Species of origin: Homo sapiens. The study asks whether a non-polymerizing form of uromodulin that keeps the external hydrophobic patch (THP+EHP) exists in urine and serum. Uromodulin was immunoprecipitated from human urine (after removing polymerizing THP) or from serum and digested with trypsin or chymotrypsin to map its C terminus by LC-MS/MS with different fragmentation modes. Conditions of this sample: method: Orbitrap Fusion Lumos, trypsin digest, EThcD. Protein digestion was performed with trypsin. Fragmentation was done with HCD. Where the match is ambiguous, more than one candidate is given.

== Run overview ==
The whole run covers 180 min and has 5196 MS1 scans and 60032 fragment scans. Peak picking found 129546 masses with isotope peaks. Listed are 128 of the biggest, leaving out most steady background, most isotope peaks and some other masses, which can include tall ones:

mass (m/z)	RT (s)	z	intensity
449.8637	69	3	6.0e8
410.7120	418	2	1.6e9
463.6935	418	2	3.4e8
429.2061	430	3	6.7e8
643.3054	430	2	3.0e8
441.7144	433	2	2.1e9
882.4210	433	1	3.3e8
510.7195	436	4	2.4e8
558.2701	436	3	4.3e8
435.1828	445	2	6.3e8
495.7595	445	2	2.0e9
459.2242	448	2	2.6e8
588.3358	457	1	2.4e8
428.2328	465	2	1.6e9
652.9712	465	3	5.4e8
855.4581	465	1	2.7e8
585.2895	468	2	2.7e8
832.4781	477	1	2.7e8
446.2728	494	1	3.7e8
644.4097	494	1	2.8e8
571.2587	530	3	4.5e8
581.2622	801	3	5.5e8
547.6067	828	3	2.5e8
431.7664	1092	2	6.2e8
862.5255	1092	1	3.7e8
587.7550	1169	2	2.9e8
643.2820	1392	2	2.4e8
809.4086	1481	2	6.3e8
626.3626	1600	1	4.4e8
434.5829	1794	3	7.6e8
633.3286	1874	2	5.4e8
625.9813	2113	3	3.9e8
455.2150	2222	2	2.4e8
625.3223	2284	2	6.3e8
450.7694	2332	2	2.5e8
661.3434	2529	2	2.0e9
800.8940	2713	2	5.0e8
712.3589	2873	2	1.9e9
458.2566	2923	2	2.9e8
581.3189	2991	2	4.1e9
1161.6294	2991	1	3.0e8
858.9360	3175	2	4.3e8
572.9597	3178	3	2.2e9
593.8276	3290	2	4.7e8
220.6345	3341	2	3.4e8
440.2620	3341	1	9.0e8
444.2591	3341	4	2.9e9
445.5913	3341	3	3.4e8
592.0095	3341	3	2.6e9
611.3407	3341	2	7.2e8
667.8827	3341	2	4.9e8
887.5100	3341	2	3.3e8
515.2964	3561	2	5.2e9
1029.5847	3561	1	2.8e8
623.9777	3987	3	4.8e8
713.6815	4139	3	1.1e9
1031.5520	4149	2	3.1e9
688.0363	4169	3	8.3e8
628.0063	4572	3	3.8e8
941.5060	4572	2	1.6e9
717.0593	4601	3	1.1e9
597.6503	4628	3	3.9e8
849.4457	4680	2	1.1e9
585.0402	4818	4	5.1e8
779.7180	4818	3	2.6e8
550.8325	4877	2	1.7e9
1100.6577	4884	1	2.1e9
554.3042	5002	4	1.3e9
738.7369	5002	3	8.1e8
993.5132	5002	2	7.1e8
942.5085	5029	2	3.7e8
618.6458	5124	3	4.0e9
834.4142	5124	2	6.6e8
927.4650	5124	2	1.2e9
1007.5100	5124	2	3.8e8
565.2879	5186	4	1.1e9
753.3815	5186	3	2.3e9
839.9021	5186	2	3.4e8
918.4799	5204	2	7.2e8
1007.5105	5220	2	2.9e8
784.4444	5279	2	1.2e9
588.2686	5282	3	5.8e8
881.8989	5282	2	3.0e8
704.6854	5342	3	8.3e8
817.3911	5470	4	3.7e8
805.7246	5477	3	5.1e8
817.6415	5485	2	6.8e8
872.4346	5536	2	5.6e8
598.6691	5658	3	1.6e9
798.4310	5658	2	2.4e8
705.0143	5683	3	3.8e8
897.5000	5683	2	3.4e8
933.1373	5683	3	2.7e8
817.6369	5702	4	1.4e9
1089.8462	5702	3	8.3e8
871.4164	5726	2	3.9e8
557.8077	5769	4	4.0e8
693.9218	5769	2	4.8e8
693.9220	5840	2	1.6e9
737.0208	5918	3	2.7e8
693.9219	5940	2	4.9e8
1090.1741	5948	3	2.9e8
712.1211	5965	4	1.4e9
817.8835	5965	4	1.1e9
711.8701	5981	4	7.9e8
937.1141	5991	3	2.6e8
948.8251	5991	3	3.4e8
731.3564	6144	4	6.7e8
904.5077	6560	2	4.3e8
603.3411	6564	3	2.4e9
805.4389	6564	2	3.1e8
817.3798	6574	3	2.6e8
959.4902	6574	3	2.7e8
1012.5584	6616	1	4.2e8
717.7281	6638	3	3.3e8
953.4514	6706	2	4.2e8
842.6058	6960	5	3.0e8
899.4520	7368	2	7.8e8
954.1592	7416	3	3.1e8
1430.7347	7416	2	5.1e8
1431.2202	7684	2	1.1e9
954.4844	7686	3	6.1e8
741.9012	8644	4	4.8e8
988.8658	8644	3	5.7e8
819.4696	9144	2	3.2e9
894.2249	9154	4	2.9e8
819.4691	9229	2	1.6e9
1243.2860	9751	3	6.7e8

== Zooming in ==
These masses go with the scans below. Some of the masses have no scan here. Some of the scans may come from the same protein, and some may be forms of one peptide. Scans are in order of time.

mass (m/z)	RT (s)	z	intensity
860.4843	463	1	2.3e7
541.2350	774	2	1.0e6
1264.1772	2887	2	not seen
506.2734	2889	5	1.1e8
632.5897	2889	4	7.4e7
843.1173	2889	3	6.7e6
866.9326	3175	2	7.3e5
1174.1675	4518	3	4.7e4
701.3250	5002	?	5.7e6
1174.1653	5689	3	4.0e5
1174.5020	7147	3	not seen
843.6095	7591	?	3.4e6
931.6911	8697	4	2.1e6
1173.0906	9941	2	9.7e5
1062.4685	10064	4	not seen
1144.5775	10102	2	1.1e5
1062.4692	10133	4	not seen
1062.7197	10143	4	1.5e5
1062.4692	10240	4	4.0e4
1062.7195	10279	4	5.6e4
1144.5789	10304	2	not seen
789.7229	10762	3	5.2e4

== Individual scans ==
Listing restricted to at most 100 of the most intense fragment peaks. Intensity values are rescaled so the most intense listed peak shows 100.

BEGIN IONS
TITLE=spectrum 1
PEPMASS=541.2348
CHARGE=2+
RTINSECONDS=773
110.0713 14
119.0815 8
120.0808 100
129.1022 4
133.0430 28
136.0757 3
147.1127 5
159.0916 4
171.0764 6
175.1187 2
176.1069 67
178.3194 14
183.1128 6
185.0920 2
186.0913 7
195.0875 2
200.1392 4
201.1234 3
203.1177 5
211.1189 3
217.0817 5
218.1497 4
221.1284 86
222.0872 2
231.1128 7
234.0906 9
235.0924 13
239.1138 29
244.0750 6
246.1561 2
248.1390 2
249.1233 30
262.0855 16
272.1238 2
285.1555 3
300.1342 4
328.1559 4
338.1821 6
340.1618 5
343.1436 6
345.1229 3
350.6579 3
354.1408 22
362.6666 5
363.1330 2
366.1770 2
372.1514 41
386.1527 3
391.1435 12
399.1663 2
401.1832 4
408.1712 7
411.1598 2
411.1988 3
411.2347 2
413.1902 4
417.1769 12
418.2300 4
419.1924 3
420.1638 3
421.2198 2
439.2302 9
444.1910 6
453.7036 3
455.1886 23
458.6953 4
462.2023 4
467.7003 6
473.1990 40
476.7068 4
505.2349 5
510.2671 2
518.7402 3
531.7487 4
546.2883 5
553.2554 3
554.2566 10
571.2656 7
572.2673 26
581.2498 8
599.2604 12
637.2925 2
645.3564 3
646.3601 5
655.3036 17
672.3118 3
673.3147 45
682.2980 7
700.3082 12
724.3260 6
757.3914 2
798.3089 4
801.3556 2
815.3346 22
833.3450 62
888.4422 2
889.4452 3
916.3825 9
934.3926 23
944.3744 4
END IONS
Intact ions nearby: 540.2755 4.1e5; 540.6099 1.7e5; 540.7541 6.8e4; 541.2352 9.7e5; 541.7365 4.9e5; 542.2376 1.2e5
Sequence: FTC[Carbamidomethyl]TVTHTD - high
Explained peaks: 235.0924 y_2 +TD, 372.1514 y_3 +H, 473.1990 y_4 +T, 572.2673 y_5 +V, 673.3147 y_6 +T, 833.3450 y_7 +C[Carbamidomethyl], 417.1769 y_7^2+, 934.3926 y_8 +T, 467.7003 y_8^2+, 249.1233 b_2 +FT, 217.0817 y_2-18, 354.1408 y_3-18, 455.1886 y_4-18, 554.2566 y_5-18, 655.3036 y_6-18, 328.1559 y_6-18^2+, 815.3346 y_7-18, 408.1712 y_7-18^2+, 916.3825 y_8-18, 458.6953 y_8-18^2+, 231.1128 b_2-18, 391.1435 b_3-18, 221.1284 a_2, 183.1128 int(TV-18), 201.1234 int(TV), 211.1189 int(TH-28), 234.0906 int(TC[Carbamidomethyl]-28), 239.1138 int(TH), 244.0750 int(TC[Carbamidomethyl]-18), 262.0855 int(TC[Carbamidomethyl]), 338.1821 int(VTH), 340.1618 int(THT), 345.1229 int(TC[Carbamidomethyl]T-18), 363.1330 int(TC[Carbamidomethyl]T), 439.2302 int(TVTH), 462.2023 int(TC[Carbamidomethyl]TV), 110.0713 Imm-H, 120.0808 Imm-F, 133.0430 Imm-C(cam)

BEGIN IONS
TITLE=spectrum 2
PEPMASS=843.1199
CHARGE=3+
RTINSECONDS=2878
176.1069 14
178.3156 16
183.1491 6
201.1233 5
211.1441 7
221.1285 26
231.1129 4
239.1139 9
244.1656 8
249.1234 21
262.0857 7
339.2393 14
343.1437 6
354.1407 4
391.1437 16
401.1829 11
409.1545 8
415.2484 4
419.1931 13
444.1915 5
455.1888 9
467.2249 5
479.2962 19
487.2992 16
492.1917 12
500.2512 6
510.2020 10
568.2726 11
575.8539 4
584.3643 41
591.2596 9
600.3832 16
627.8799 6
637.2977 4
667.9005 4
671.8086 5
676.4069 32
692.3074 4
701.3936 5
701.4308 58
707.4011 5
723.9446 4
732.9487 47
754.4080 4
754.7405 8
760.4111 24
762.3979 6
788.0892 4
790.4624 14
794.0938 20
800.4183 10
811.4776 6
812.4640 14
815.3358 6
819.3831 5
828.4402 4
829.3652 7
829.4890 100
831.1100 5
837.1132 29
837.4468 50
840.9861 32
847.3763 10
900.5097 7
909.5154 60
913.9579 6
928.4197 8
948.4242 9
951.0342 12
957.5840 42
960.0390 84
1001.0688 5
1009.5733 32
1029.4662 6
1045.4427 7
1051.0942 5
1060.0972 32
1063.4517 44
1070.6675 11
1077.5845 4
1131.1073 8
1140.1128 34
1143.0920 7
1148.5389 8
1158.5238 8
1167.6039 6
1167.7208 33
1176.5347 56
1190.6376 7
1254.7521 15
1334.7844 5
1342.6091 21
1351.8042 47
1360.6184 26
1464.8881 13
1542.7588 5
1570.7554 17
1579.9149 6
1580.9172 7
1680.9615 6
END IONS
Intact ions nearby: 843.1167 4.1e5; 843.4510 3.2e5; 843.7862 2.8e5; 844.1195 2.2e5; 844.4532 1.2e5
Compared with scan 1, the neutral mass is about 1445.88 Da heavier. The peaks in common include scan 1's b_2. Shifted by that mass, divided by the ion's charge: that scan's y_2 to 1680.9615 (y_15 here), y_7^2+ to 1140.1128 (y_20^2+ here), y_8^2+ to 1190.6376 (y_21^2+ here).
Sequence: FTC[Carbamidomethyl]TVTHTDLPSPLKQTISRPK - high
Explained peaks: 244.1656 y_2 +PK, 487.2992 y_4 +SR, 600.3832 y_5 +I, 701.4308 y_6 +T, 829.4890 y_7 +Q, 415.2484 y_7^2+, 957.5840 y_8 +K, 479.2962 y_8^2+, 1070.6675 y_9 +L, 1167.7208 y_10 +P, 584.3643 y_10^2+, 1254.7521 y_11 +S, 627.8799 y_11^2+, 1351.8042 y_12 +P, 676.4069 y_12^2+, 1464.8881 y_13 +L, 732.9487 y_13^2+, 1579.9149 y_14 +D, 790.4624 y_14^2+, 1680.9615 y_15 +T, 840.9861 y_15^2+, 909.5154 y_16^2+ +H, 960.0390 y_17^2+ +T, 1009.5733 y_18^2+ +V, 1060.0972 y_19^2+ +T, 1140.1128 y_20^2+ +C[Carbamidomethyl], 760.4111 y_20^3+, 1190.6376 y_21^2+ +T, 794.0938 y_21^3+, 249.1234 b_2 +FT, 409.1545 b_3 +C[Carbamidomethyl], 510.2020 b_4 +T, 847.3763 b_7 +VTH, 948.4242 b_8 +T, 1063.4517 b_9 +D, 1176.5347 b_10 +L, 637.2977 b_11^2+ +P, 1360.6184 b_12 +S, 1570.7554 b_14 +PL, 913.9579 b_16^2+ +KQ, 811.4776 y_7-18, 812.4640 y_7-17, 575.8539 y_10-17^2+, 1334.7844 y_12-17, 723.9446 y_13-18^2+, 900.5097 y_16-18^2+, 951.0342 y_17-18^2+, 1001.0688 y_18-17^2+, 1051.0942 y_19-18^2+, 1131.1073 y_20-18^2+, 231.1129 b_2-18, 391.1437 b_3-18, 492.1917 b_4-18, 591.2596 b_5-18, 692.3074 b_6-18, 829.3652 b_7-18, 1045.4427 b_9-18, 1158.5238 b_10-18, 1342.6091 b_12-18, 671.8086 b_12-18^2+, 221.1285 a_2, 819.3831 a_7, 1148.5389 a_10, 1542.7588 a_14, 837.1132 precursor-18^3+, 837.4468 precursor-17^3+, 183.1491 int(LP-28), 201.1233 int(TV), 211.1441 int(LP), 239.1139 int(TH), 262.0857 int(TC[Carbamidomethyl]), 339.2393 int(PLK), 354.1407 int(HTD), 455.1888 int(THTD), 467.2249 int(HTDL), 1580.9172 y_14 13C

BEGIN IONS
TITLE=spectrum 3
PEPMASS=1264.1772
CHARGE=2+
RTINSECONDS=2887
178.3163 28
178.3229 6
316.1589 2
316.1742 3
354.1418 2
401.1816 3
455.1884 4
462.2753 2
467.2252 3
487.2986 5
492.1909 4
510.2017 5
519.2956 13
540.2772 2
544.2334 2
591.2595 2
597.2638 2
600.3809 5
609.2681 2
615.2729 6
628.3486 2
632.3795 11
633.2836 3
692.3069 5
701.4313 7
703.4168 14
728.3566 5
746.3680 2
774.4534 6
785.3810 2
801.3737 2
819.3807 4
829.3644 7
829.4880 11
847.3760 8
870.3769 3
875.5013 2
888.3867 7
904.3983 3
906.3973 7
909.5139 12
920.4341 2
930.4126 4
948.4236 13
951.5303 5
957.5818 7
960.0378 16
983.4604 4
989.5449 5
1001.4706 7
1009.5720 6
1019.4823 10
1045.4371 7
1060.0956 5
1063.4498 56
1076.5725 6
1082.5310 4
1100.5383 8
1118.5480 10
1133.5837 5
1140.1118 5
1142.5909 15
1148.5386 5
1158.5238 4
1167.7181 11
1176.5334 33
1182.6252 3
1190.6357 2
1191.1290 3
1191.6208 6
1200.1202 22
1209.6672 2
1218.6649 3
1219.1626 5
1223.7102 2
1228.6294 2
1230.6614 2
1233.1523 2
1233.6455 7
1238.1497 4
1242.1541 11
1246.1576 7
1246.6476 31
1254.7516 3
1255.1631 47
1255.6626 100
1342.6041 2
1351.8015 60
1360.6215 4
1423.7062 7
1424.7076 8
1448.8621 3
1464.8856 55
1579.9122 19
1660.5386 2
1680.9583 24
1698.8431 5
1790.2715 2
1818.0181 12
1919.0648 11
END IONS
Same neutral mass as scan 2, in a different charge state and at about the same time. Recurring here: scan 2's y_14, y_15, y_16^2+, y_17^2+, y_18^2+, y_19^2+, y_20^2+ and y_21^2+.
Sequence: FTC[Carbamidomethyl]TVTHTDLPSPLKQTISRPK - high
Explained peaks: 487.2986 y_4, 600.3809 y_5 +I, 701.4313 y_6 +T, 829.4880 y_7 +Q, 957.5818 y_8 +K, 1167.7181 y_10 +PL, 1254.7516 y_11 +S, 1351.8015 y_12 +P, 1464.8856 y_13 +L, 1579.9122 y_14 +D, 1680.9583 y_15 +T, 1818.0181 y_16 +H, 909.5139 y_16^2+, 1919.0648 y_17 +T, 960.0378 y_17^2+, 1009.5720 y_18^2+ +V, 1060.0956 y_19^2+ +T, 1140.1118 y_20^2+ +C[Carbamidomethyl], 1190.6357 y_21^2+ +T, 510.2017 b_4, 609.2681 b_5 +V, 847.3760 b_7 +TH, 948.4236 b_8 +T, 1063.4498 b_9 +D, 1176.5334 b_10 +L, 1360.6215 b_12 +PS, 1698.8431 b_15 +PLK, 1142.5909 b_20^2+, 951.5303 y_17-17^2+, 492.1909 b_4-18, 591.2595 b_5-18, 692.3069 b_6-18, 829.3644 b_7-18, 930.4126 b_8-18, 1045.4371 b_9-18, 1158.5238 b_10-18, 1342.6041 b_12-18, 1133.5837 b_20-18^2+, 819.3807 a_7, 920.4341 a_8, 1148.5386 a_10, 1255.1631 precursor-18^2+, 1255.6626 precursor-17^2+, 354.1418 int(HTD), 455.1884 int(THTD), 467.2252 int(HTDL), 1191.1290 y_21^2+ 13C, 1191.6208 y_21^2+ 13C2

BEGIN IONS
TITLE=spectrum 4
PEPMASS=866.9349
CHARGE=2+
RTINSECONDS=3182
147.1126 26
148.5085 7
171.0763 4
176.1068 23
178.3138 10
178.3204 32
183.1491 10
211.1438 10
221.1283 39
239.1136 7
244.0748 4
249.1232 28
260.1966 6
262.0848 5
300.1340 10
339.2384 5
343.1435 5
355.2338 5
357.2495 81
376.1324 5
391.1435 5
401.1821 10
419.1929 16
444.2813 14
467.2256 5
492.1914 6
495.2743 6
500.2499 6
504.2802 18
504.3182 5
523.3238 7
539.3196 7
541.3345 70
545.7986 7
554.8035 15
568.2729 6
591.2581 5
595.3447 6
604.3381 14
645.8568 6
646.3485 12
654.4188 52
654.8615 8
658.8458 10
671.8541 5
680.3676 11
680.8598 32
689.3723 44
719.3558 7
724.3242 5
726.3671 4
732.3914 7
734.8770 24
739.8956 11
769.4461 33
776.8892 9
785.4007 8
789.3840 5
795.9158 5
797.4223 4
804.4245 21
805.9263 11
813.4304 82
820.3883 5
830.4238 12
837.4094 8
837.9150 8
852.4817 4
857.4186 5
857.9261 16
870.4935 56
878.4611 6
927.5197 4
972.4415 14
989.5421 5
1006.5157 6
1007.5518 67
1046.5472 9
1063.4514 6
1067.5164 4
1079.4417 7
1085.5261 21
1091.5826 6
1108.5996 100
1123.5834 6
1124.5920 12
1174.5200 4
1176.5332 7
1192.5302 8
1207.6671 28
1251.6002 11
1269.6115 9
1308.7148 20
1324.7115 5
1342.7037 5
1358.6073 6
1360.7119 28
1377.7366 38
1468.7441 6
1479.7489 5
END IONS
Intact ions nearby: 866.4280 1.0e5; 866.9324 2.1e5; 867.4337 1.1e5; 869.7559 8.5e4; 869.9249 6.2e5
Sequence: none found

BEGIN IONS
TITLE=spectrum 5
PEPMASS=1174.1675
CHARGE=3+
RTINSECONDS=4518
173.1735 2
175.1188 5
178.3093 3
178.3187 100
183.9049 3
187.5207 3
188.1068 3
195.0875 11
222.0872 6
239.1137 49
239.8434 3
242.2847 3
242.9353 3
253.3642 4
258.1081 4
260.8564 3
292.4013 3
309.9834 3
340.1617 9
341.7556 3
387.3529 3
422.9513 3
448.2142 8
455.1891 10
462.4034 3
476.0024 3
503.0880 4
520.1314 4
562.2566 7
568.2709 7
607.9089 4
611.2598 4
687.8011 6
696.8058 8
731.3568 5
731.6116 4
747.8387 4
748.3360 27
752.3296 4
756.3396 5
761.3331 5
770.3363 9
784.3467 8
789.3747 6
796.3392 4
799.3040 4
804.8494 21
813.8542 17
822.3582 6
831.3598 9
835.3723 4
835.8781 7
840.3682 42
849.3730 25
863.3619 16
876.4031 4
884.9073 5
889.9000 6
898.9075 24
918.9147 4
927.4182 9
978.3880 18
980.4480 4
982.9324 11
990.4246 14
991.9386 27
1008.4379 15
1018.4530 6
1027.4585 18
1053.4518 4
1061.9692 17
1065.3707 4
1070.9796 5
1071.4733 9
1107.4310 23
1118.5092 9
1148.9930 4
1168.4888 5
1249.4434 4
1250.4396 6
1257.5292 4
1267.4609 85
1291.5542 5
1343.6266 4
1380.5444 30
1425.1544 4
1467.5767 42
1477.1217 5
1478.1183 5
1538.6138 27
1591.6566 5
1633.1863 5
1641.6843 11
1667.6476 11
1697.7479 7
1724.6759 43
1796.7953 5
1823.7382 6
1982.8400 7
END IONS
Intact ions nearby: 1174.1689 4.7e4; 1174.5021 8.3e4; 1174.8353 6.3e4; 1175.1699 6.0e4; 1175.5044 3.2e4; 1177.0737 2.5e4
Sequence: THTN[Deamidated]ISESHPN[Deamidated]ATFSAVGEASIC[Carbamidomethyl]EDDWNSGER - high
Explained peaks: 175.1188 y_1 +R, 448.2142 y_4 +SGE, 562.2566 y_5 +N, 748.3360 y_6 +W, 863.3619 y_7 +D, 978.3880 y_8 +D, 1107.4310 y_9 +E, 1267.4609 y_10 +C[Carbamidomethyl], 1380.5444 y_11 +I, 1467.5767 y_12 +S, 1538.6138 y_13 +A, 1667.6476 y_14 +E, 1724.6759 y_15 +G, 1823.7382 y_16 +V, 1477.1217 y_27^2+, 1641.6843 y_30^2+ +TN[Deamidated]I, 239.1137 b_2 +TH, 340.1617 b_3 +T, 455.1891 b_4 +N[Deamidated], 568.2709 b_5 +I, 784.3467 b_7 +SE, 1008.4379 b_9 +SH, 1291.5542 b_12 +PN[Deamidated]A, 696.8058 b_13^2+ +T, 770.3363 b_14^2+ +F, 813.8542 b_15^2+ +S, 1697.7479 b_16 +A, 849.3730 b_16^2+, 1796.7953 b_17 +V, 898.9075 b_17^2+, 927.4182 b_18^2+ +G, 991.9386 b_19^2+ +E, 1027.4585 b_20^2+ +A, 1070.9796 b_21^2+ +S, 1249.4434 y_10-18, 1250.4396 y_10-17, 1633.1863 y_30-17^2+, 990.4246 b_9-18, 687.8011 b_13-18^2+, 761.3331 b_14-18^2+, 804.8494 b_15-18^2+, 840.3682 b_16-18^2+, 889.9000 b_17-18^2+, 982.9324 b_19-18^2+, 1018.4530 b_20-18^2+, 1061.9692 b_21-18^2+, 1118.5092 b_22-18^2+, 980.4480 a_9, 1168.4888 precursor-17^3+, 258.1081 int(GEA), 520.1314 int(C[Carbamidomethyl]EDD), 1071.4733 b_21^2+ 13C

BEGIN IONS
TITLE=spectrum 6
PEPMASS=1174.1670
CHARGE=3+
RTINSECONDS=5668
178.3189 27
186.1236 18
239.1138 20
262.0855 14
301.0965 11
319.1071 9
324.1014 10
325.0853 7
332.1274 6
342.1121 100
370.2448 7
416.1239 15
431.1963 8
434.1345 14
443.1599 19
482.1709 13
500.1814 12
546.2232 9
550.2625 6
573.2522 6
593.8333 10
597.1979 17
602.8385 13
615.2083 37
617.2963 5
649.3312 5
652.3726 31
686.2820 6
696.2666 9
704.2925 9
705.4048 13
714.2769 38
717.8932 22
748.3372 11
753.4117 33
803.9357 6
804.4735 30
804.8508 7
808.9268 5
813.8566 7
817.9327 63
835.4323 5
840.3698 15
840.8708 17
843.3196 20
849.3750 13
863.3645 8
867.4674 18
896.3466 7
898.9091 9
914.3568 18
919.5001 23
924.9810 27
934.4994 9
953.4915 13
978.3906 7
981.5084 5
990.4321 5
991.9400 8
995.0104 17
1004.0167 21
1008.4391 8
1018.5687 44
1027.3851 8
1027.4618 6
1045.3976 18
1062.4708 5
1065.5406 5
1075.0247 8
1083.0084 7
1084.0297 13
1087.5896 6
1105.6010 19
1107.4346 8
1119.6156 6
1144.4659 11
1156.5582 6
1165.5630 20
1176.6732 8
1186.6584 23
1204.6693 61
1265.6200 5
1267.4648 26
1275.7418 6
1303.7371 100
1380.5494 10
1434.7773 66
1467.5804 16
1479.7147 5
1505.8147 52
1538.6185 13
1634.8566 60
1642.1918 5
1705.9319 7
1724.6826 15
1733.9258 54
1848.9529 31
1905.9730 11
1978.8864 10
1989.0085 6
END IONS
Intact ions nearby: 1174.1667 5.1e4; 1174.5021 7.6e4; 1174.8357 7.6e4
The same precursor as scan 5, but 19 min later. The peaks in common include that scan's y_7, y_8, y_9, y_10, y_11, y_12, y_13 and y_15.
Sequence: THTN[Deamidated]ISESHPN[Deamidated]ATFSAVGEASIC[Carbamidomethyl]EDDWNSGER - medium
Explained peaks: 748.3372 y_6, 863.3645 y_7 +D, 978.3906 y_8 +D, 1107.4346 y_9 +E, 1267.4648 y_10 +C[Carbamidomethyl], 1380.5494 y_11 +I, 1467.5804 y_12 +S, 1538.6185 y_13 +A, 1724.6826 y_15 +GE, 239.1138 b_2 +TH, 1008.4391 b_9, 813.8566 b_15^2+, 849.3750 b_16^2+ +A, 898.9091 b_17^2+ +V, 991.9400 b_19^2+ +GE, 1027.4618 b_20^2+ +A, 550.2625 b_5-18, 990.4321 b_9-18, 804.8508 b_15-18^2+, 840.3698 b_16-18^2+, 1062.4708 b_21-17^2+, 840.8708 b_16-18^2+ 13C

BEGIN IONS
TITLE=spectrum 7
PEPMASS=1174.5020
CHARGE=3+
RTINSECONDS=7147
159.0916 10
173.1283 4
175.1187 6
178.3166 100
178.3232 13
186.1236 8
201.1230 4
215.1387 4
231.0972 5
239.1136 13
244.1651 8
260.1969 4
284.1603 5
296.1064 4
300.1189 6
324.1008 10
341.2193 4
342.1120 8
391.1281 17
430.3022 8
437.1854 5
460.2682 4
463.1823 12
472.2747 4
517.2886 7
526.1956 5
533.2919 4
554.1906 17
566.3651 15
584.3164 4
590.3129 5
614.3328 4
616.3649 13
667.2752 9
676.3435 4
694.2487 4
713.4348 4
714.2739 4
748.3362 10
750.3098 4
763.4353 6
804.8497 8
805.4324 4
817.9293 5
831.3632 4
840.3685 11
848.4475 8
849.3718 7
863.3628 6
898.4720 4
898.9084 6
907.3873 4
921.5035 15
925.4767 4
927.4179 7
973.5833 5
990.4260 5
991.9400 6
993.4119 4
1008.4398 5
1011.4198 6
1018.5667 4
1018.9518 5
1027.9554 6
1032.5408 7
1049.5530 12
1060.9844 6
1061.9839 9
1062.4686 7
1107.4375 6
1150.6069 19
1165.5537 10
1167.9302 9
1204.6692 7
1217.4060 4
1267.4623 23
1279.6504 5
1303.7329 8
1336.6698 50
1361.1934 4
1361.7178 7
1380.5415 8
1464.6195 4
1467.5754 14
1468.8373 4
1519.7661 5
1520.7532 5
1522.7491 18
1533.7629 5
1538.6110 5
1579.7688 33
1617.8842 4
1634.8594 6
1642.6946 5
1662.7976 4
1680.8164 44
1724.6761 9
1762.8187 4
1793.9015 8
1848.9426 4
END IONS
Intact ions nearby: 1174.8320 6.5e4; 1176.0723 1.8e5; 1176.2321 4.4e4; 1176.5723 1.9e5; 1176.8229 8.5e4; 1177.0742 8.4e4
Sequence: THTN[Deamidated]ISESHPNATFSAVGEASIC[Carbamidomethyl]EDDWNSGER picked at isotope +2 - fairly high
Explained peaks: 175.1187 y_1 +R, 748.3362 y_6, 863.3628 y_7 +D, 1107.4375 y_9 +ED, 1267.4623 y_10 +C[Carbamidomethyl], 1380.5415 y_11 +I, 1467.5754 y_12 +S, 1538.6110 y_13 +A, 1724.6761 y_15 +GE, 239.1136 b_2 +TH, 1008.4398 b_9, 990.4260 b_9-18, 804.8497 b_15-17^2+, 840.3685 b_16-17^2+, 159.0916 Imm-W

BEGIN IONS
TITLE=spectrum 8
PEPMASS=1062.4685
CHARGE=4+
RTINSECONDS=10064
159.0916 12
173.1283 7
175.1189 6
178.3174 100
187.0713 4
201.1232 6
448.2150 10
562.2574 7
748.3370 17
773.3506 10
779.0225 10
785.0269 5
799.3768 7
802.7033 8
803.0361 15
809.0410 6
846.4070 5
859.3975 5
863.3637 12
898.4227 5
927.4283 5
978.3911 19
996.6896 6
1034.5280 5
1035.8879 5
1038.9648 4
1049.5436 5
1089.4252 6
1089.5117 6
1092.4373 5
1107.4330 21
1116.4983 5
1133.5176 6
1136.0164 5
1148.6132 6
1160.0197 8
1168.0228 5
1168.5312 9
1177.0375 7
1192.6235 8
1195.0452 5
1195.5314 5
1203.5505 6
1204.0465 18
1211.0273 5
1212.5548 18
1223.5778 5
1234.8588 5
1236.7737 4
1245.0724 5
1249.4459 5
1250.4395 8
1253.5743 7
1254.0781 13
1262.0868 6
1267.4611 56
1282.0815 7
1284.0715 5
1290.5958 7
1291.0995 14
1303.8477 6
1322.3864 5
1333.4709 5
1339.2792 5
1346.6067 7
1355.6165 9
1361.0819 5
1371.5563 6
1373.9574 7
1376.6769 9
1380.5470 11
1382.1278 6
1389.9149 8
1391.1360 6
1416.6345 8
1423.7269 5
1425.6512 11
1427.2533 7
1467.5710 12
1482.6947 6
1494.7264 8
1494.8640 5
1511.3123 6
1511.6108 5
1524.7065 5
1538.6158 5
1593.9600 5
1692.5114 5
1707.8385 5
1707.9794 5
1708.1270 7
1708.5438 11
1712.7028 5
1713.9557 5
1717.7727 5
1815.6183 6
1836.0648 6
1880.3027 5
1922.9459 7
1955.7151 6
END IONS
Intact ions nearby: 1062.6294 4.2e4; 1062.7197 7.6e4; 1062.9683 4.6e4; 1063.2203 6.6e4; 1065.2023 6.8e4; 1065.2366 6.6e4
Sequence: QN[Deamidated]GEAVKTHTNISESHPN[Deamidated]ATFSAVGEASIC[Carbamidomethyl]EDDWNSGER - low; Q[Deamidated]N[Deamidated]GEAVKTHTNISESHPNATFSAVGEASIC[Carbamidomethyl]EDDWNSGER - very low; Q[Deamidated]NGEAVKTHTNISESHPN[Deamidated]ATFSAVGEASIC[Carbamidomethyl]EDDWNSGER - very low; QN[Deamidated]GEAVKTHTN[Deamidated]ISESHPNATFSAVGEASIC[Carbamidomethyl]EDDWNSGER - very low
Explained peaks (top candidate): 175.1189 y_1 +R, 448.2150 y_4 +SGE, 562.2574 y_5 +N, 748.3370 y_6 +W, 863.3637 y_7 +D, 978.3911 y_8 +D, 1107.4330 y_9 +E, 1267.4611 y_10 +C[Carbamidomethyl], 1380.5470 y_11 +I, 1467.5710 y_12 +S, 1538.6158 y_13 +A, 799.3768 b_15^2+, 1133.5176 b_21^2+, 1177.0375 b_22^2+ +S, 785.0269 b_22^3+, 1212.5548 b_23^2+ +A, 1262.0868 b_24^2+ +V, 1290.5958 b_25^2+ +G, 927.4283 b_27^3+ +EA, 1089.4252 y_9-18, 1249.4459 y_10-18, 1250.4395 y_10-17, 1717.7727 b_16-17, 859.3975 b_16-17^2+, 1168.0228 b_22-18^2+, 1168.5312 b_22-17^2+, 1203.5505 b_23-18^2+, 1204.0465 b_23-17^2+, 1253.5743 b_24-17^2+, 1282.0815 b_25-17^2+, 1346.6067 b_26-17^2+, 1382.1278 b_27-17^2+, 1425.6512 b_28-17^2+, 173.1283 int(IS-28), 187.0713 int(GE), 201.1232 int(IS), 159.0916 Imm-W, 1254.0781 b_24-17^2+ 13C, 1291.0995 b_25^2+ 13C

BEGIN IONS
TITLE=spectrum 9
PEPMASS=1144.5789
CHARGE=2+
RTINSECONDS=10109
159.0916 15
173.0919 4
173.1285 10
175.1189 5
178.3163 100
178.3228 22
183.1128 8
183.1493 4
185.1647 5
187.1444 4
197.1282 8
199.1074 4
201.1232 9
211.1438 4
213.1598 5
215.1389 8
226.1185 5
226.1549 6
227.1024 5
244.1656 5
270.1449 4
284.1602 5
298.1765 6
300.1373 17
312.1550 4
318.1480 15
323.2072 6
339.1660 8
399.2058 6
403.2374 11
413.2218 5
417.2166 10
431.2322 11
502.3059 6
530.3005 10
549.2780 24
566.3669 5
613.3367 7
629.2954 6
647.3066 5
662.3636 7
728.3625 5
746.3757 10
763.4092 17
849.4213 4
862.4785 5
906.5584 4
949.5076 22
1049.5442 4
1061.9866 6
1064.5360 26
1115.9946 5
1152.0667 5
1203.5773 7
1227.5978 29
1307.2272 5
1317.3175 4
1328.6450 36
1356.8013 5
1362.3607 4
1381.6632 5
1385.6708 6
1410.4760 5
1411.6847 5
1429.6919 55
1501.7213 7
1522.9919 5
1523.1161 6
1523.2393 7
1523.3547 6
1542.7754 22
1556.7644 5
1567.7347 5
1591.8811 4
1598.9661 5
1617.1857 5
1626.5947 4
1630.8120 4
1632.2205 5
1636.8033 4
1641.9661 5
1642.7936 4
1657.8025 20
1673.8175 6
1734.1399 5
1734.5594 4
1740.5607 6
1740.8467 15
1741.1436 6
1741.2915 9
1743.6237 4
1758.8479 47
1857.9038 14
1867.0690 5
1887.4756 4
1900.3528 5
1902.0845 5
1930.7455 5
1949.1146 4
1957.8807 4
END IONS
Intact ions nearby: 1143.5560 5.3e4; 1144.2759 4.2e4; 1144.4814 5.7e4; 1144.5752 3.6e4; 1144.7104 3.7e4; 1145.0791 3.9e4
Sequence: LTCLVTDLTTYDSVTISWTR - high
Explained peaks: 175.1189 y_1 +R, 549.2780 y_4 +SWT, 662.3636 y_5 +I, 763.4092 y_6 +T, 862.4785 y_7 +V, 949.5076 y_8 +S, 1064.5360 y_9 +D, 1227.5978 y_10 +Y, 1328.6450 y_11 +T, 1429.6919 y_12 +T, 1542.7754 y_13 +L, 1657.8025 y_14 +D, 1758.8479 y_15 +T, 215.1389 b_2 +LT, 318.1480 b_3 +C, 431.2322 b_4 +L, 530.3005 b_5 +V, 746.3757 b_7 +TD, 1411.6847 y_12-18, 1740.8467 y_15-18, 197.1282 b_2-18, 300.1373 b_3-18, 413.2218 b_4-18, 613.3367 b_6-18, 728.3625 b_7-18, 187.1444 a_2, 403.2374 a_4, 502.3059 a_5, 173.1285 int(VT-28), 183.1128 int(VT-18), 185.1647 int(LV-28), 201.1232 int(VT), 213.1598 int(LV), 417.2166 int(TCLV), 159.0916 Imm-W

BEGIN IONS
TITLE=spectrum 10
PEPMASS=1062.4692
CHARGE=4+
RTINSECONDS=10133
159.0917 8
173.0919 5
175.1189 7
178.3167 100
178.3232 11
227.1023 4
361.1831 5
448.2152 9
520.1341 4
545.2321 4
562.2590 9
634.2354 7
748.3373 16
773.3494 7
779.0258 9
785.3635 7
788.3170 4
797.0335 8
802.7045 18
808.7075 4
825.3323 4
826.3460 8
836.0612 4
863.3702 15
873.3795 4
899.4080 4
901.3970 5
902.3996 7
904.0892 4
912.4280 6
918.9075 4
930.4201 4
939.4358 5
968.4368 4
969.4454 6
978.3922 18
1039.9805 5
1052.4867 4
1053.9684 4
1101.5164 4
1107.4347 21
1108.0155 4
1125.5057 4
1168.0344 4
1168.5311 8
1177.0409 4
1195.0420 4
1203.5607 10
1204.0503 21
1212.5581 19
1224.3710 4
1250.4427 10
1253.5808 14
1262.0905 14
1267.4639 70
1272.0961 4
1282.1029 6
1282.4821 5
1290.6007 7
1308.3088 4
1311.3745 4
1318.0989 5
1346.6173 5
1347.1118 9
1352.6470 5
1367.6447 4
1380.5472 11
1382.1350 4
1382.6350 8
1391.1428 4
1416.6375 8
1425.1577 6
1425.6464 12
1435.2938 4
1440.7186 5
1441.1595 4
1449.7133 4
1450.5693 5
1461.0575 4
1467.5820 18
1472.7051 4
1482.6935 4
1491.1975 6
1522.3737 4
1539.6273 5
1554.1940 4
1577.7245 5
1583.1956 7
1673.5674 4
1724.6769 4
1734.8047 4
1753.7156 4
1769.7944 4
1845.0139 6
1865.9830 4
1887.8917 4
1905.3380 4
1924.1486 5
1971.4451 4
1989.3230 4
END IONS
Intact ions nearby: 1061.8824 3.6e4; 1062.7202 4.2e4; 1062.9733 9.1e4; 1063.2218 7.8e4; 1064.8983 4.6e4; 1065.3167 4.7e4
Sequence: QN[Deamidated]GEAVKTHTNISESHPN[Deamidated]ATFSAVGEASIC[Carbamidomethyl]EDDWNSGER - very low; Q[Deamidated]N[Deamidated]GEAVKTHTNISESHPNATFSAVGEASIC[Carbamidomethyl]EDDWNSGER - very low; Q[Deamidated]NGEAVKTHTNISESHPN[Deamidated]ATFSAVGEASIC[Carbamidomethyl]EDDWNSGER - very low; QN[Deamidated]GEAVKTHTN[Deamidated]ISESHPNATFSAVGEASIC[Carbamidomethyl]EDDWNSGER - very low
Explained peaks (top candidate): 175.1189 y_1 +R, 361.1831 y_3 +GE, 448.2152 y_4 +S, 562.2590 y_5 +N, 748.3373 y_6 +W, 863.3702 y_7 +D, 978.3922 y_8 +D, 1107.4347 y_9 +E, 1267.4639 y_10 +C[Carbamidomethyl], 634.2354 y_10^2+, 1380.5472 y_11 +I, 1467.5820 y_12 +S, 1724.6769 y_15 +GEA, 1734.8047 b_16, 1177.0409 b_22^2+, 1212.5581 b_23^2+ +A, 808.7075 b_23^3+, 1262.0905 b_24^2+ +V, 1290.6007 b_25^2+ +G, 545.2321 y_5-17, 1250.4427 y_10-17, 825.3323 y_14-18^2+, 1168.0344 b_22-18^2+, 1168.5311 b_22-17^2+, 1203.5607 b_23-18^2+, 1204.0503 b_23-17^2+, 1253.5808 b_24-17^2+, 1346.6173 b_26-17^2+, 1382.1350 b_27-17^2+, 1425.1577 b_28-18^2+, 1425.6464 b_28-17^2+, 173.0919 int(AT), 520.1341 int(C[Carbamidomethyl]EDD), 159.0917 Imm-W, 1347.1118 b_26-17^2+ 13C, 1382.6350 b_27-17^2+ 13C

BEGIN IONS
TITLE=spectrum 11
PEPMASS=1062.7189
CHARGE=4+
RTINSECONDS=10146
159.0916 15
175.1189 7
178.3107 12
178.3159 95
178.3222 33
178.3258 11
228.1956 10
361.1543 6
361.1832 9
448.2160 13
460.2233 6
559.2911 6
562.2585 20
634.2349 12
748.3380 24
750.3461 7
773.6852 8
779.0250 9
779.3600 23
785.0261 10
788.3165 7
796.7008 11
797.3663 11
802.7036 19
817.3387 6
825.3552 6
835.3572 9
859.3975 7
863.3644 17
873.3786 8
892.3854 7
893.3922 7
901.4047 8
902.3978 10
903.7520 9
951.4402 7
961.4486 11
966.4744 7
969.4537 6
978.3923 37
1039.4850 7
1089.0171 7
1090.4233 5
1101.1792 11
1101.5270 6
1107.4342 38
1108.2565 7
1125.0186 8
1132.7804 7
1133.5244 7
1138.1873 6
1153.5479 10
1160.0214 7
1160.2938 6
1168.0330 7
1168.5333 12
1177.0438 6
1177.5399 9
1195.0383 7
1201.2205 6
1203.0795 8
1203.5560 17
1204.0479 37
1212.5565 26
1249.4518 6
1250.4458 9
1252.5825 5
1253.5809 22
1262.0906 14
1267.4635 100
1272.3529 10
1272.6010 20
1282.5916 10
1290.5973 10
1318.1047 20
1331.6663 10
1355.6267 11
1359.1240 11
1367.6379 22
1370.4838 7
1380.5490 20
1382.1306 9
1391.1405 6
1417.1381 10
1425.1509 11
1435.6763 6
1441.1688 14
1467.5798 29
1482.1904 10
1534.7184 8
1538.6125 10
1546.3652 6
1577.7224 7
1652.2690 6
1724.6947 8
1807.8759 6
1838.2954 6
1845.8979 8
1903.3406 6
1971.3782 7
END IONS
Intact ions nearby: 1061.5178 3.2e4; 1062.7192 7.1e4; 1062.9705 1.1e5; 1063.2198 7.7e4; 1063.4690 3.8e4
Sequence: QN[Deamidated]GEAVKTHTNISESHPNATFSAVGEASIC[Carbamidomethyl]EDDWNSGER picked at isotope +2 - medium; QNGEAVKTHTNISESHPN[Deamidated]ATFSAVGEASIC[Carbamidomethyl]EDDWNSGER picked at isotope +2 - very low; QNGEAVKTHTN[Deamidated]ISESHPNATFSAVGEASIC[Carbamidomethyl]EDDWNSGER picked at isotope +2 - very low
Explained peaks (top candidate): 175.1189 y_1 +R, 361.1832 y_3 +GE, 448.2160 y_4 +S, 562.2585 y_5 +N, 748.3380 y_6 +W, 863.3644 y_7 +D, 978.3923 y_8 +D, 1107.4342 y_9 +E, 1267.4635 y_10 +C[Carbamidomethyl], 634.2349 y_10^2+, 1380.5490 y_11 +I, 1467.5798 y_12 +S, 1538.6125 y_13 +A, 1724.6947 y_15 +GE, 1249.4518 y_10-18, 1250.4458 y_10-17, 859.3975 b_16-17^2+, 1168.0330 b_22-17^2+, 1203.5560 b_23-17^2+, 1425.1509 b_28-17^2+, 361.1543 int(SIC[Carbamidomethyl]), 159.0916 Imm-W, 1168.5333 b_22-17^2+ 13C, 1204.0479 b_23-17^2+ 13C

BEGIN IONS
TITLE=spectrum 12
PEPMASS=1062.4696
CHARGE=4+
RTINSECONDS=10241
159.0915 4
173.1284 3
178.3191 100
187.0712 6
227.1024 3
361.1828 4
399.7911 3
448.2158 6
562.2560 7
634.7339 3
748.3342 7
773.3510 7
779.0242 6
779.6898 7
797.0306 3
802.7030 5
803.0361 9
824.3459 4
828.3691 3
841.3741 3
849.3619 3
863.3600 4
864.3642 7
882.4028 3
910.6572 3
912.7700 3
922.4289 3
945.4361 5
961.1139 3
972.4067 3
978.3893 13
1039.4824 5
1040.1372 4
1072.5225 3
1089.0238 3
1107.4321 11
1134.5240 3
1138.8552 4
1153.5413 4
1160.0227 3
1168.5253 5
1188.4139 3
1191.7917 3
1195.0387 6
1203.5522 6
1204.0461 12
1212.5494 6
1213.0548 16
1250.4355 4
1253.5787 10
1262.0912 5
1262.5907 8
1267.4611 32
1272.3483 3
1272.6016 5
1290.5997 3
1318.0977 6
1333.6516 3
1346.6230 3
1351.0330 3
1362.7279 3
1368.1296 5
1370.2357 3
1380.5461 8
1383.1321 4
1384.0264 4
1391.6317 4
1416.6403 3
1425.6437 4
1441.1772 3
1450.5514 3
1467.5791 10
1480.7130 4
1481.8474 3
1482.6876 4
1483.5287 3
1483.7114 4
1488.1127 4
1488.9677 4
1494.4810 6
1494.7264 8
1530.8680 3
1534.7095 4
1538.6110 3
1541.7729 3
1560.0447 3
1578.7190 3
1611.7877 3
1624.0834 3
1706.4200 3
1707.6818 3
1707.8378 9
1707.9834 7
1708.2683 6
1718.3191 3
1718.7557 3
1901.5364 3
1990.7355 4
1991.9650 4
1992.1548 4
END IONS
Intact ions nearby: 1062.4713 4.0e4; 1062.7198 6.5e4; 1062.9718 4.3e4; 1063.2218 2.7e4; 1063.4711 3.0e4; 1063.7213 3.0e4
Sequence: QN[Deamidated]GEAVKTHTN[Deamidated]ISESHPNATFSAVGEASIC[Carbamidomethyl]EDDWNSGER - very low; Q[Deamidated]N[Deamidated]GEAVKTHTNISESHPNATFSAVGEASIC[Carbamidomethyl]EDDWNSGER - very low; QN[Deamidated]GEAVKTHTNISESHPN[Deamidated]ATFSAVGEASIC[Carbamidomethyl]EDDWNSGER - very low
Explained peaks (top candidate): 361.1828 y_3 +GER, 448.2158 y_4 +S, 562.2560 y_5 +N, 748.3342 y_6 +W, 863.3600 y_7 +D, 978.3893 y_8 +D, 1107.4321 y_9 +E, 1267.4611 y_10 +C[Carbamidomethyl], 1380.5461 y_11 +I, 1467.5791 y_12 +S, 1538.6110 y_13 +A, 1212.5494 b_23^2+, 1262.0912 b_24^2+ +V, 1290.5997 b_25^2+ +G, 1250.4355 y_10-17, 1450.5514 y_12-17, 1718.7557 b_16-17, 1168.5253 b_22-17^2+, 1203.5522 b_23-18^2+, 1204.0461 b_23-17^2+, 1253.5787 b_24-17^2+, 1425.6437 b_28-17^2+, 159.0915 Imm-W, 1213.0548 b_23^2+ 13C, 1262.5907 b_24^2+ 13C

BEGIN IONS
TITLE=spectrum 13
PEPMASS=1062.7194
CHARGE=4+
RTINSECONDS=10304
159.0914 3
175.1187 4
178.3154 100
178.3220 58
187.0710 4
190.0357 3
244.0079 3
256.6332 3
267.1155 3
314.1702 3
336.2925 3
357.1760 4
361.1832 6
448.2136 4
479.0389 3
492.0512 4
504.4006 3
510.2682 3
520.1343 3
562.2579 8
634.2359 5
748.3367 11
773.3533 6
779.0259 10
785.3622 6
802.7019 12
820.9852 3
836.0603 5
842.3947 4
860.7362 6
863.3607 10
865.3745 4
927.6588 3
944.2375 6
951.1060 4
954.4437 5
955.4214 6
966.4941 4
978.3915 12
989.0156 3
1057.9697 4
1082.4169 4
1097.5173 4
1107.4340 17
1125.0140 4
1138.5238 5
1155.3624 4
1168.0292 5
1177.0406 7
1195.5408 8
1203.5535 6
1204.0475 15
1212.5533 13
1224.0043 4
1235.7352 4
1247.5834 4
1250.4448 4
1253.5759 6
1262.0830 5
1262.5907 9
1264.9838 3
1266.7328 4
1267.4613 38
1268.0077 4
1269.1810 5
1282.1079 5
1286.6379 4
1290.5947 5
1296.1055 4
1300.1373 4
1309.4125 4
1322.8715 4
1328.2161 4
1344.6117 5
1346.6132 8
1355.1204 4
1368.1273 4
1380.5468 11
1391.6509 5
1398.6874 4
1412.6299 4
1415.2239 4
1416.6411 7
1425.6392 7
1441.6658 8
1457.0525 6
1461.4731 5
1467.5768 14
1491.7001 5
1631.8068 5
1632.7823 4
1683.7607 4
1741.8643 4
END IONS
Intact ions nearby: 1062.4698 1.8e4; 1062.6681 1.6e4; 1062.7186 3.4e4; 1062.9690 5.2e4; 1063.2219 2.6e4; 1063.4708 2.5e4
Sequence: QN[Deamidated]GEAVKTHTNISESHPNATFSAVGEASIC[Carbamidomethyl]EDDWNSGER picked at isotope +2 - medium; QNGEAVKTHTNISESHPN[Deamidated]ATFSAVGEASIC[Carbamidomethyl]EDDWNSGER picked at isotope +2 - very low; QNGEAVKTHTN[Deamidated]ISESHPNATFSAVGEASIC[Carbamidomethyl]EDDWNSGER picked at isotope +2 - very low; Q[Deamidated]NGEAVKTHTNISESHPNATFSAVGEASIC[Carbamidomethyl]EDDWNSGER picked at isotope +2 - very low
Explained peaks (top candidate): 175.1187 y_1 +R, 361.1832 y_3 +GE, 448.2136 y_4 +S, 562.2579 y_5 +N, 748.3367 y_6 +W, 863.3607 y_7 +D, 978.3915 y_8 +D, 1107.4340 y_9 +E, 1267.4613 y_10 +C[Carbamidomethyl], 634.2359 y_10^2+, 1380.5468 y_11 +I, 1467.5768 y_12 +S, 1250.4448 y_10-17, 1168.0292 b_22-17^2+, 1203.5535 b_23-17^2+, 1057.9697 precursor-17^4+, 357.1760 int(GEAV), 520.1343 int(C[Carbamidomethyl]EDD), 159.0914 Imm-W, 1204.0475 b_23-17^2+ 13C

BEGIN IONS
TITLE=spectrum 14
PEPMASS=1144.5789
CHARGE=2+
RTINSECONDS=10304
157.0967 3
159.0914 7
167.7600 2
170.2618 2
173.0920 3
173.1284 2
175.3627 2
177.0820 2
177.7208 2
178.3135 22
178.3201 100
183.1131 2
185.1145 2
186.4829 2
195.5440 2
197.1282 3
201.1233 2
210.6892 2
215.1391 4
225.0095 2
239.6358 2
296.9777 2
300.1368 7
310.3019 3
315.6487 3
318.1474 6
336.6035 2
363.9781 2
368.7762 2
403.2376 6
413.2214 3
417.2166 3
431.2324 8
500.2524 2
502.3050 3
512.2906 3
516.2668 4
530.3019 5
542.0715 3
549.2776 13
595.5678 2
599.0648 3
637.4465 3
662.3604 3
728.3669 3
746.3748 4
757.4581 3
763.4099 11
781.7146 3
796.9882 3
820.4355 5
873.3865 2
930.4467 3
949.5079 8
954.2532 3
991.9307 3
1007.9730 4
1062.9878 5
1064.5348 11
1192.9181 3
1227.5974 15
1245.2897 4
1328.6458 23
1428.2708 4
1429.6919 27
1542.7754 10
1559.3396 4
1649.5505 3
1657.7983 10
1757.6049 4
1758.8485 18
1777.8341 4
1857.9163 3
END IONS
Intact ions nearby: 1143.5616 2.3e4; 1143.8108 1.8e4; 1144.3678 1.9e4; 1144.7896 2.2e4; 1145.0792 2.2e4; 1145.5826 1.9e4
Same precursor as scan 9, but 3 min later. Recurring here: scan 9's y_8, y_9, y_10, y_11, y_12, y_13, y_14 and y_15.
Sequence: LTCLVTDLTTYDSVTISWTR - high
Explained peaks: 549.2776 y_4, 662.3604 y_5 +I, 763.4099 y_6 +T, 949.5079 y_8 +SV, 1064.5348 y_9 +D, 1227.5974 y_10 +Y, 1328.6458 y_11 +T, 1429.6919 y_12 +T, 1542.7754 y_13 +L, 1657.7983 y_14 +D, 1758.8485 y_15 +T, 1857.9163 y_16 +V, 215.1391 b_2 +LT, 318.1474 b_3 +C, 431.2324 b_4 +L, 530.3019 b_5 +V, 746.3748 b_7 +TD, 197.1282 b_2-18, 300.1368 b_3-18, 413.2214 b_4-18, 512.2906 b_5-18, 728.3669 b_7-18, 403.2376 a_4, 502.3050 a_5, 173.1284 int(VT-28), 183.1131 int(VT-18), 201.1233 int(VT), 417.2166 int(TCLV), 159.0914 Imm-W

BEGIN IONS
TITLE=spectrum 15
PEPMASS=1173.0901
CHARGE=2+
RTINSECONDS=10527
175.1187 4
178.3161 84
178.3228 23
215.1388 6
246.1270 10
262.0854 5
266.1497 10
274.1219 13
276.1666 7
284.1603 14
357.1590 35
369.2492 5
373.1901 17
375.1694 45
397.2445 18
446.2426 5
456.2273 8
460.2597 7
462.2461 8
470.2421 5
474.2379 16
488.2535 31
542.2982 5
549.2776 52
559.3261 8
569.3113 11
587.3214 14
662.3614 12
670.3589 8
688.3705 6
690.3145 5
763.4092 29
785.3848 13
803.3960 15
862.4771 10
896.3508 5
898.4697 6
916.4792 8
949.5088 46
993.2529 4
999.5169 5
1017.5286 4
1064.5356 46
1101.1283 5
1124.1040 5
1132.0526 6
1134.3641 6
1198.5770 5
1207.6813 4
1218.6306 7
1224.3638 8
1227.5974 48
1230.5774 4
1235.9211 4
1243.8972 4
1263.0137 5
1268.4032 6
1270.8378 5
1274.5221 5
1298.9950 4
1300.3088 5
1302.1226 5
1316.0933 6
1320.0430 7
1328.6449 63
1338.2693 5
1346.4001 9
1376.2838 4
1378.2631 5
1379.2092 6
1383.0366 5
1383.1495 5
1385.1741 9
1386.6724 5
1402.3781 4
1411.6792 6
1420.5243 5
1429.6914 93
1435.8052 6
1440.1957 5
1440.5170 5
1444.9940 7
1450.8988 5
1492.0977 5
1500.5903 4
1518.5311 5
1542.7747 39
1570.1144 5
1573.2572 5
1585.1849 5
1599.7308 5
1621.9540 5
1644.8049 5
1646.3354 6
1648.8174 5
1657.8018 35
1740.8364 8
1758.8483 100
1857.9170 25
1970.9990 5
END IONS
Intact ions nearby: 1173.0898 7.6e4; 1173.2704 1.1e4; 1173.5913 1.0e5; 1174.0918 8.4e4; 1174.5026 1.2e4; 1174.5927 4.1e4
Compared with scan 9, the neutral mass is about 57.02 Da heavier. Recurring here: that scan's y_8, y_9, y_10, y_11, y_12, y_13, y_14 and y_15. Moved by the same mass: scan 9's b_3 to 375.1694, b_4 to 488.2535, b_5 to 587.3214, b_7 to 803.3960.
Sequence: LTC[Carbamidomethyl]LVTDLTTYDSVTISWTR - high
Explained peaks: 175.1187 y_1 +R, 276.1666 y_2 +T, 462.2461 y_3 +W, 549.2776 y_4 +S, 662.3614 y_5 +I, 763.4092 y_6 +T, 862.4771 y_7 +V, 949.5088 y_8 +S, 1064.5356 y_9 +D, 1227.5974 y_10 +Y, 1328.6449 y_11 +T, 1429.6914 y_12 +T, 1542.7747 y_13 +L, 1657.8018 y_14 +D, 1758.8483 y_15 +T, 1857.9170 y_16 +V, 1970.9990 y_17 +L, 215.1388 b_2 +LT, 375.1694 b_3 +C[Carbamidomethyl], 488.2535 b_4 +L, 587.3214 b_5 +V, 688.3705 b_6 +T, 803.3960 b_7 +D, 916.4792 b_8 +L, 1017.5286 b_9 +T, 1411.6792 y_12-18, 1740.8364 y_15-18, 357.1590 b_3-18, 470.2421 b_4-18, 569.3113 b_5-18, 670.3589 b_6-18, 785.3848 b_7-18, 898.4697 b_8-18, 999.5169 b_9-18, 460.2597 a_4, 559.3261 a_5, 246.1270 int(C[Carbamidomethyl]L-28), 262.0854 int(TC[Carbamidomethyl]), 274.1219 int(C[Carbamidomethyl]L), 373.1901 int(C[Carbamidomethyl]LV), 474.2379 int(TC[Carbamidomethyl]LV)

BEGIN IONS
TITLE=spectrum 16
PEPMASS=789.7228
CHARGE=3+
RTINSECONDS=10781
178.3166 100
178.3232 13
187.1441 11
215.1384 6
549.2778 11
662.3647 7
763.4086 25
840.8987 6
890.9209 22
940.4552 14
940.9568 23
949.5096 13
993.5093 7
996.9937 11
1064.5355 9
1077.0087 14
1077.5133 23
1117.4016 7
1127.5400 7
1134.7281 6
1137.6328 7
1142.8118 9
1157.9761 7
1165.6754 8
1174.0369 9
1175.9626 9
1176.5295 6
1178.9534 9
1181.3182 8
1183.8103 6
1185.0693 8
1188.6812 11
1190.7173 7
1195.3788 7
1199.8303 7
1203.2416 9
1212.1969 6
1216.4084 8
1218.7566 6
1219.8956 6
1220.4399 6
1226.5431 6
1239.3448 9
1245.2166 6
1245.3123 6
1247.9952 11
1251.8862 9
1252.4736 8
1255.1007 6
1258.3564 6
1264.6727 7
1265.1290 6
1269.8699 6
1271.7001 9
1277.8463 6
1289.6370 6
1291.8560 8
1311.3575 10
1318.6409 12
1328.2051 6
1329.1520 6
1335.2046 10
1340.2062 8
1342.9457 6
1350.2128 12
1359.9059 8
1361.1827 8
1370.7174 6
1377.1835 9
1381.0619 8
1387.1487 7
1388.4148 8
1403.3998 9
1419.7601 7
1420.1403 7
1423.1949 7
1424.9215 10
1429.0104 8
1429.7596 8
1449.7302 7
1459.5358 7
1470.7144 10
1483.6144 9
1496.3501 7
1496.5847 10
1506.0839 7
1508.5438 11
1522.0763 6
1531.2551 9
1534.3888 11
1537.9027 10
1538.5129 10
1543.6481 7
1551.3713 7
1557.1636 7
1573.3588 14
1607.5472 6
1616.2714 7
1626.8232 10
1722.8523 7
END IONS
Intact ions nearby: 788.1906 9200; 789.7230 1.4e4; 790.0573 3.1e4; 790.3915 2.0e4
Relative to scan 15, the neutral mass is about 21.98 Da heavier. The peaks in common include scan 15's b_2, y_4, y_5, y_6, y_8 and y_9.
Sequence: LTC[Carbamidomethyl]LVTDLTTYDSVTISWTR with a sodium ion in place of a proton (+21.982 Da); the site is not settled - fairly high
Explained peaks: 549.2778 y_4, 662.3647 y_5 +I, 763.4086 y_6 +T, 949.5096 y_8 +SV, 1064.5355 y_9 +D, 890.9209 y_15^2+, 940.4552 y_16^2+ +V, 996.9937 y_17^2+ +L, 1077.0087 y_18^2+ +C[Carbamidomethyl], 1127.5400 y_19^2+ +T, 215.1384 b_2 +LT, 187.1441 a_2, 940.9568 y_16^2+ 13C, 1077.5133 y_18^2+ 13C

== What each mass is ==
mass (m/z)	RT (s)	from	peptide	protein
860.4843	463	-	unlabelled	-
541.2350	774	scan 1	FTC[Carbamidomethyl]TVTHTD	IGHM (or a close relative)
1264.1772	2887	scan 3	FTC[Carbamidomethyl]TVTHTDLPSPLKQTISRPK	IGHM (or a close relative)
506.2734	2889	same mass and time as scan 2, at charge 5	FTC[Carbamidomethyl]TVTHTDLPSPLKQTISRPK	IGHM (or a close relative)
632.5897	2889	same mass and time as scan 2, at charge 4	FTC[Carbamidomethyl]TVTHTDLPSPLKQTISRPK	IGHM (or a close relative)
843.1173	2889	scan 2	FTC[Carbamidomethyl]TVTHTDLPSPLKQTISRPK	IGHM (or a close relative)
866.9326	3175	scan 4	unlabelled	-
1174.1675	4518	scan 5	THTN[Deamidated]ISESHPN[Deamidated]ATFSAVGEASIC[Carbamidomethyl]EDDWNSGER	IGHM
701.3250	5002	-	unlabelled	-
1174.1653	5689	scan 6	THTN[Deamidated]ISESHPN[Deamidated]ATFSAVGEASIC[Carbamidomethyl]EDDWNSGER (uncertain)	IGHM, if the peptide is right
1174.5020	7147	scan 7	THTN[Deamidated]ISESHPNATFSAVGEASIC[Carbamidomethyl]EDDWNSGER picked at isotope +2	IGHM
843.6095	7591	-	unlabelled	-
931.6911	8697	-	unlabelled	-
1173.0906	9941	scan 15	LTC[Carbamidomethyl]LVTDLTTYDSVTISWTR	IGHM (or a close relative)
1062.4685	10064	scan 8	QN[Deamidated]GEAVKTHTNISESHPN[Deamidated]ATFSAVGEASIC[Carbamidomethyl]EDDWNSGER (only a guess)	IGHM, if the peptide is right
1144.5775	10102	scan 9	LTCLVTDLTTYDSVTISWTR	IGHM (or a close relative)
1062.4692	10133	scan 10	QN[Deamidated]GEAVKTHTNISESHPN[Deamidated]ATFSAVGEASIC[Carbamidomethyl]EDDWNSGER (only a guess)	IGHM, if the peptide is right
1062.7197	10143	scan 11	QN[Deamidated]GEAVKTHTNISESHPNATFSAVGEASIC[Carbamidomethyl]EDDWNSGER picked at isotope +2 (uncertain)	IGHM
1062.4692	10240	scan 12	QN[Deamidated]GEAVKTHTN[Deamidated]ISESHPNATFSAVGEASIC[Carbamidomethyl]EDDWNSGER (only a guess)	IGHM, if the peptide is right
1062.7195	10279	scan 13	QN[Deamidated]GEAVKTHTNISESHPNATFSAVGEASIC[Carbamidomethyl]EDDWNSGER picked at isotope +2 (uncertain)	IGHM
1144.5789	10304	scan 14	LTCLVTDLTTYDSVTISWTR	IGHM (or a close relative)
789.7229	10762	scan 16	LTC[Carbamidomethyl]LVTDLTTYDSVTISWTR, carrying a sodium ion in place of a proton (+21.982 Da) at an undetermined site	IGHM (or a close relative)

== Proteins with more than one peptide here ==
- Scans 1, 2, 3, 5, 7, 9, 11, 13, 14, 15 and 16: 5 peptides of Immunoglobulin heavy constant mu (IGHM, P01871). These scans cover residues 242-322 of its 474 residues. 3 of the peptides could also come from a close relative. Scans 6, 8, 10 and 12 may belong here too.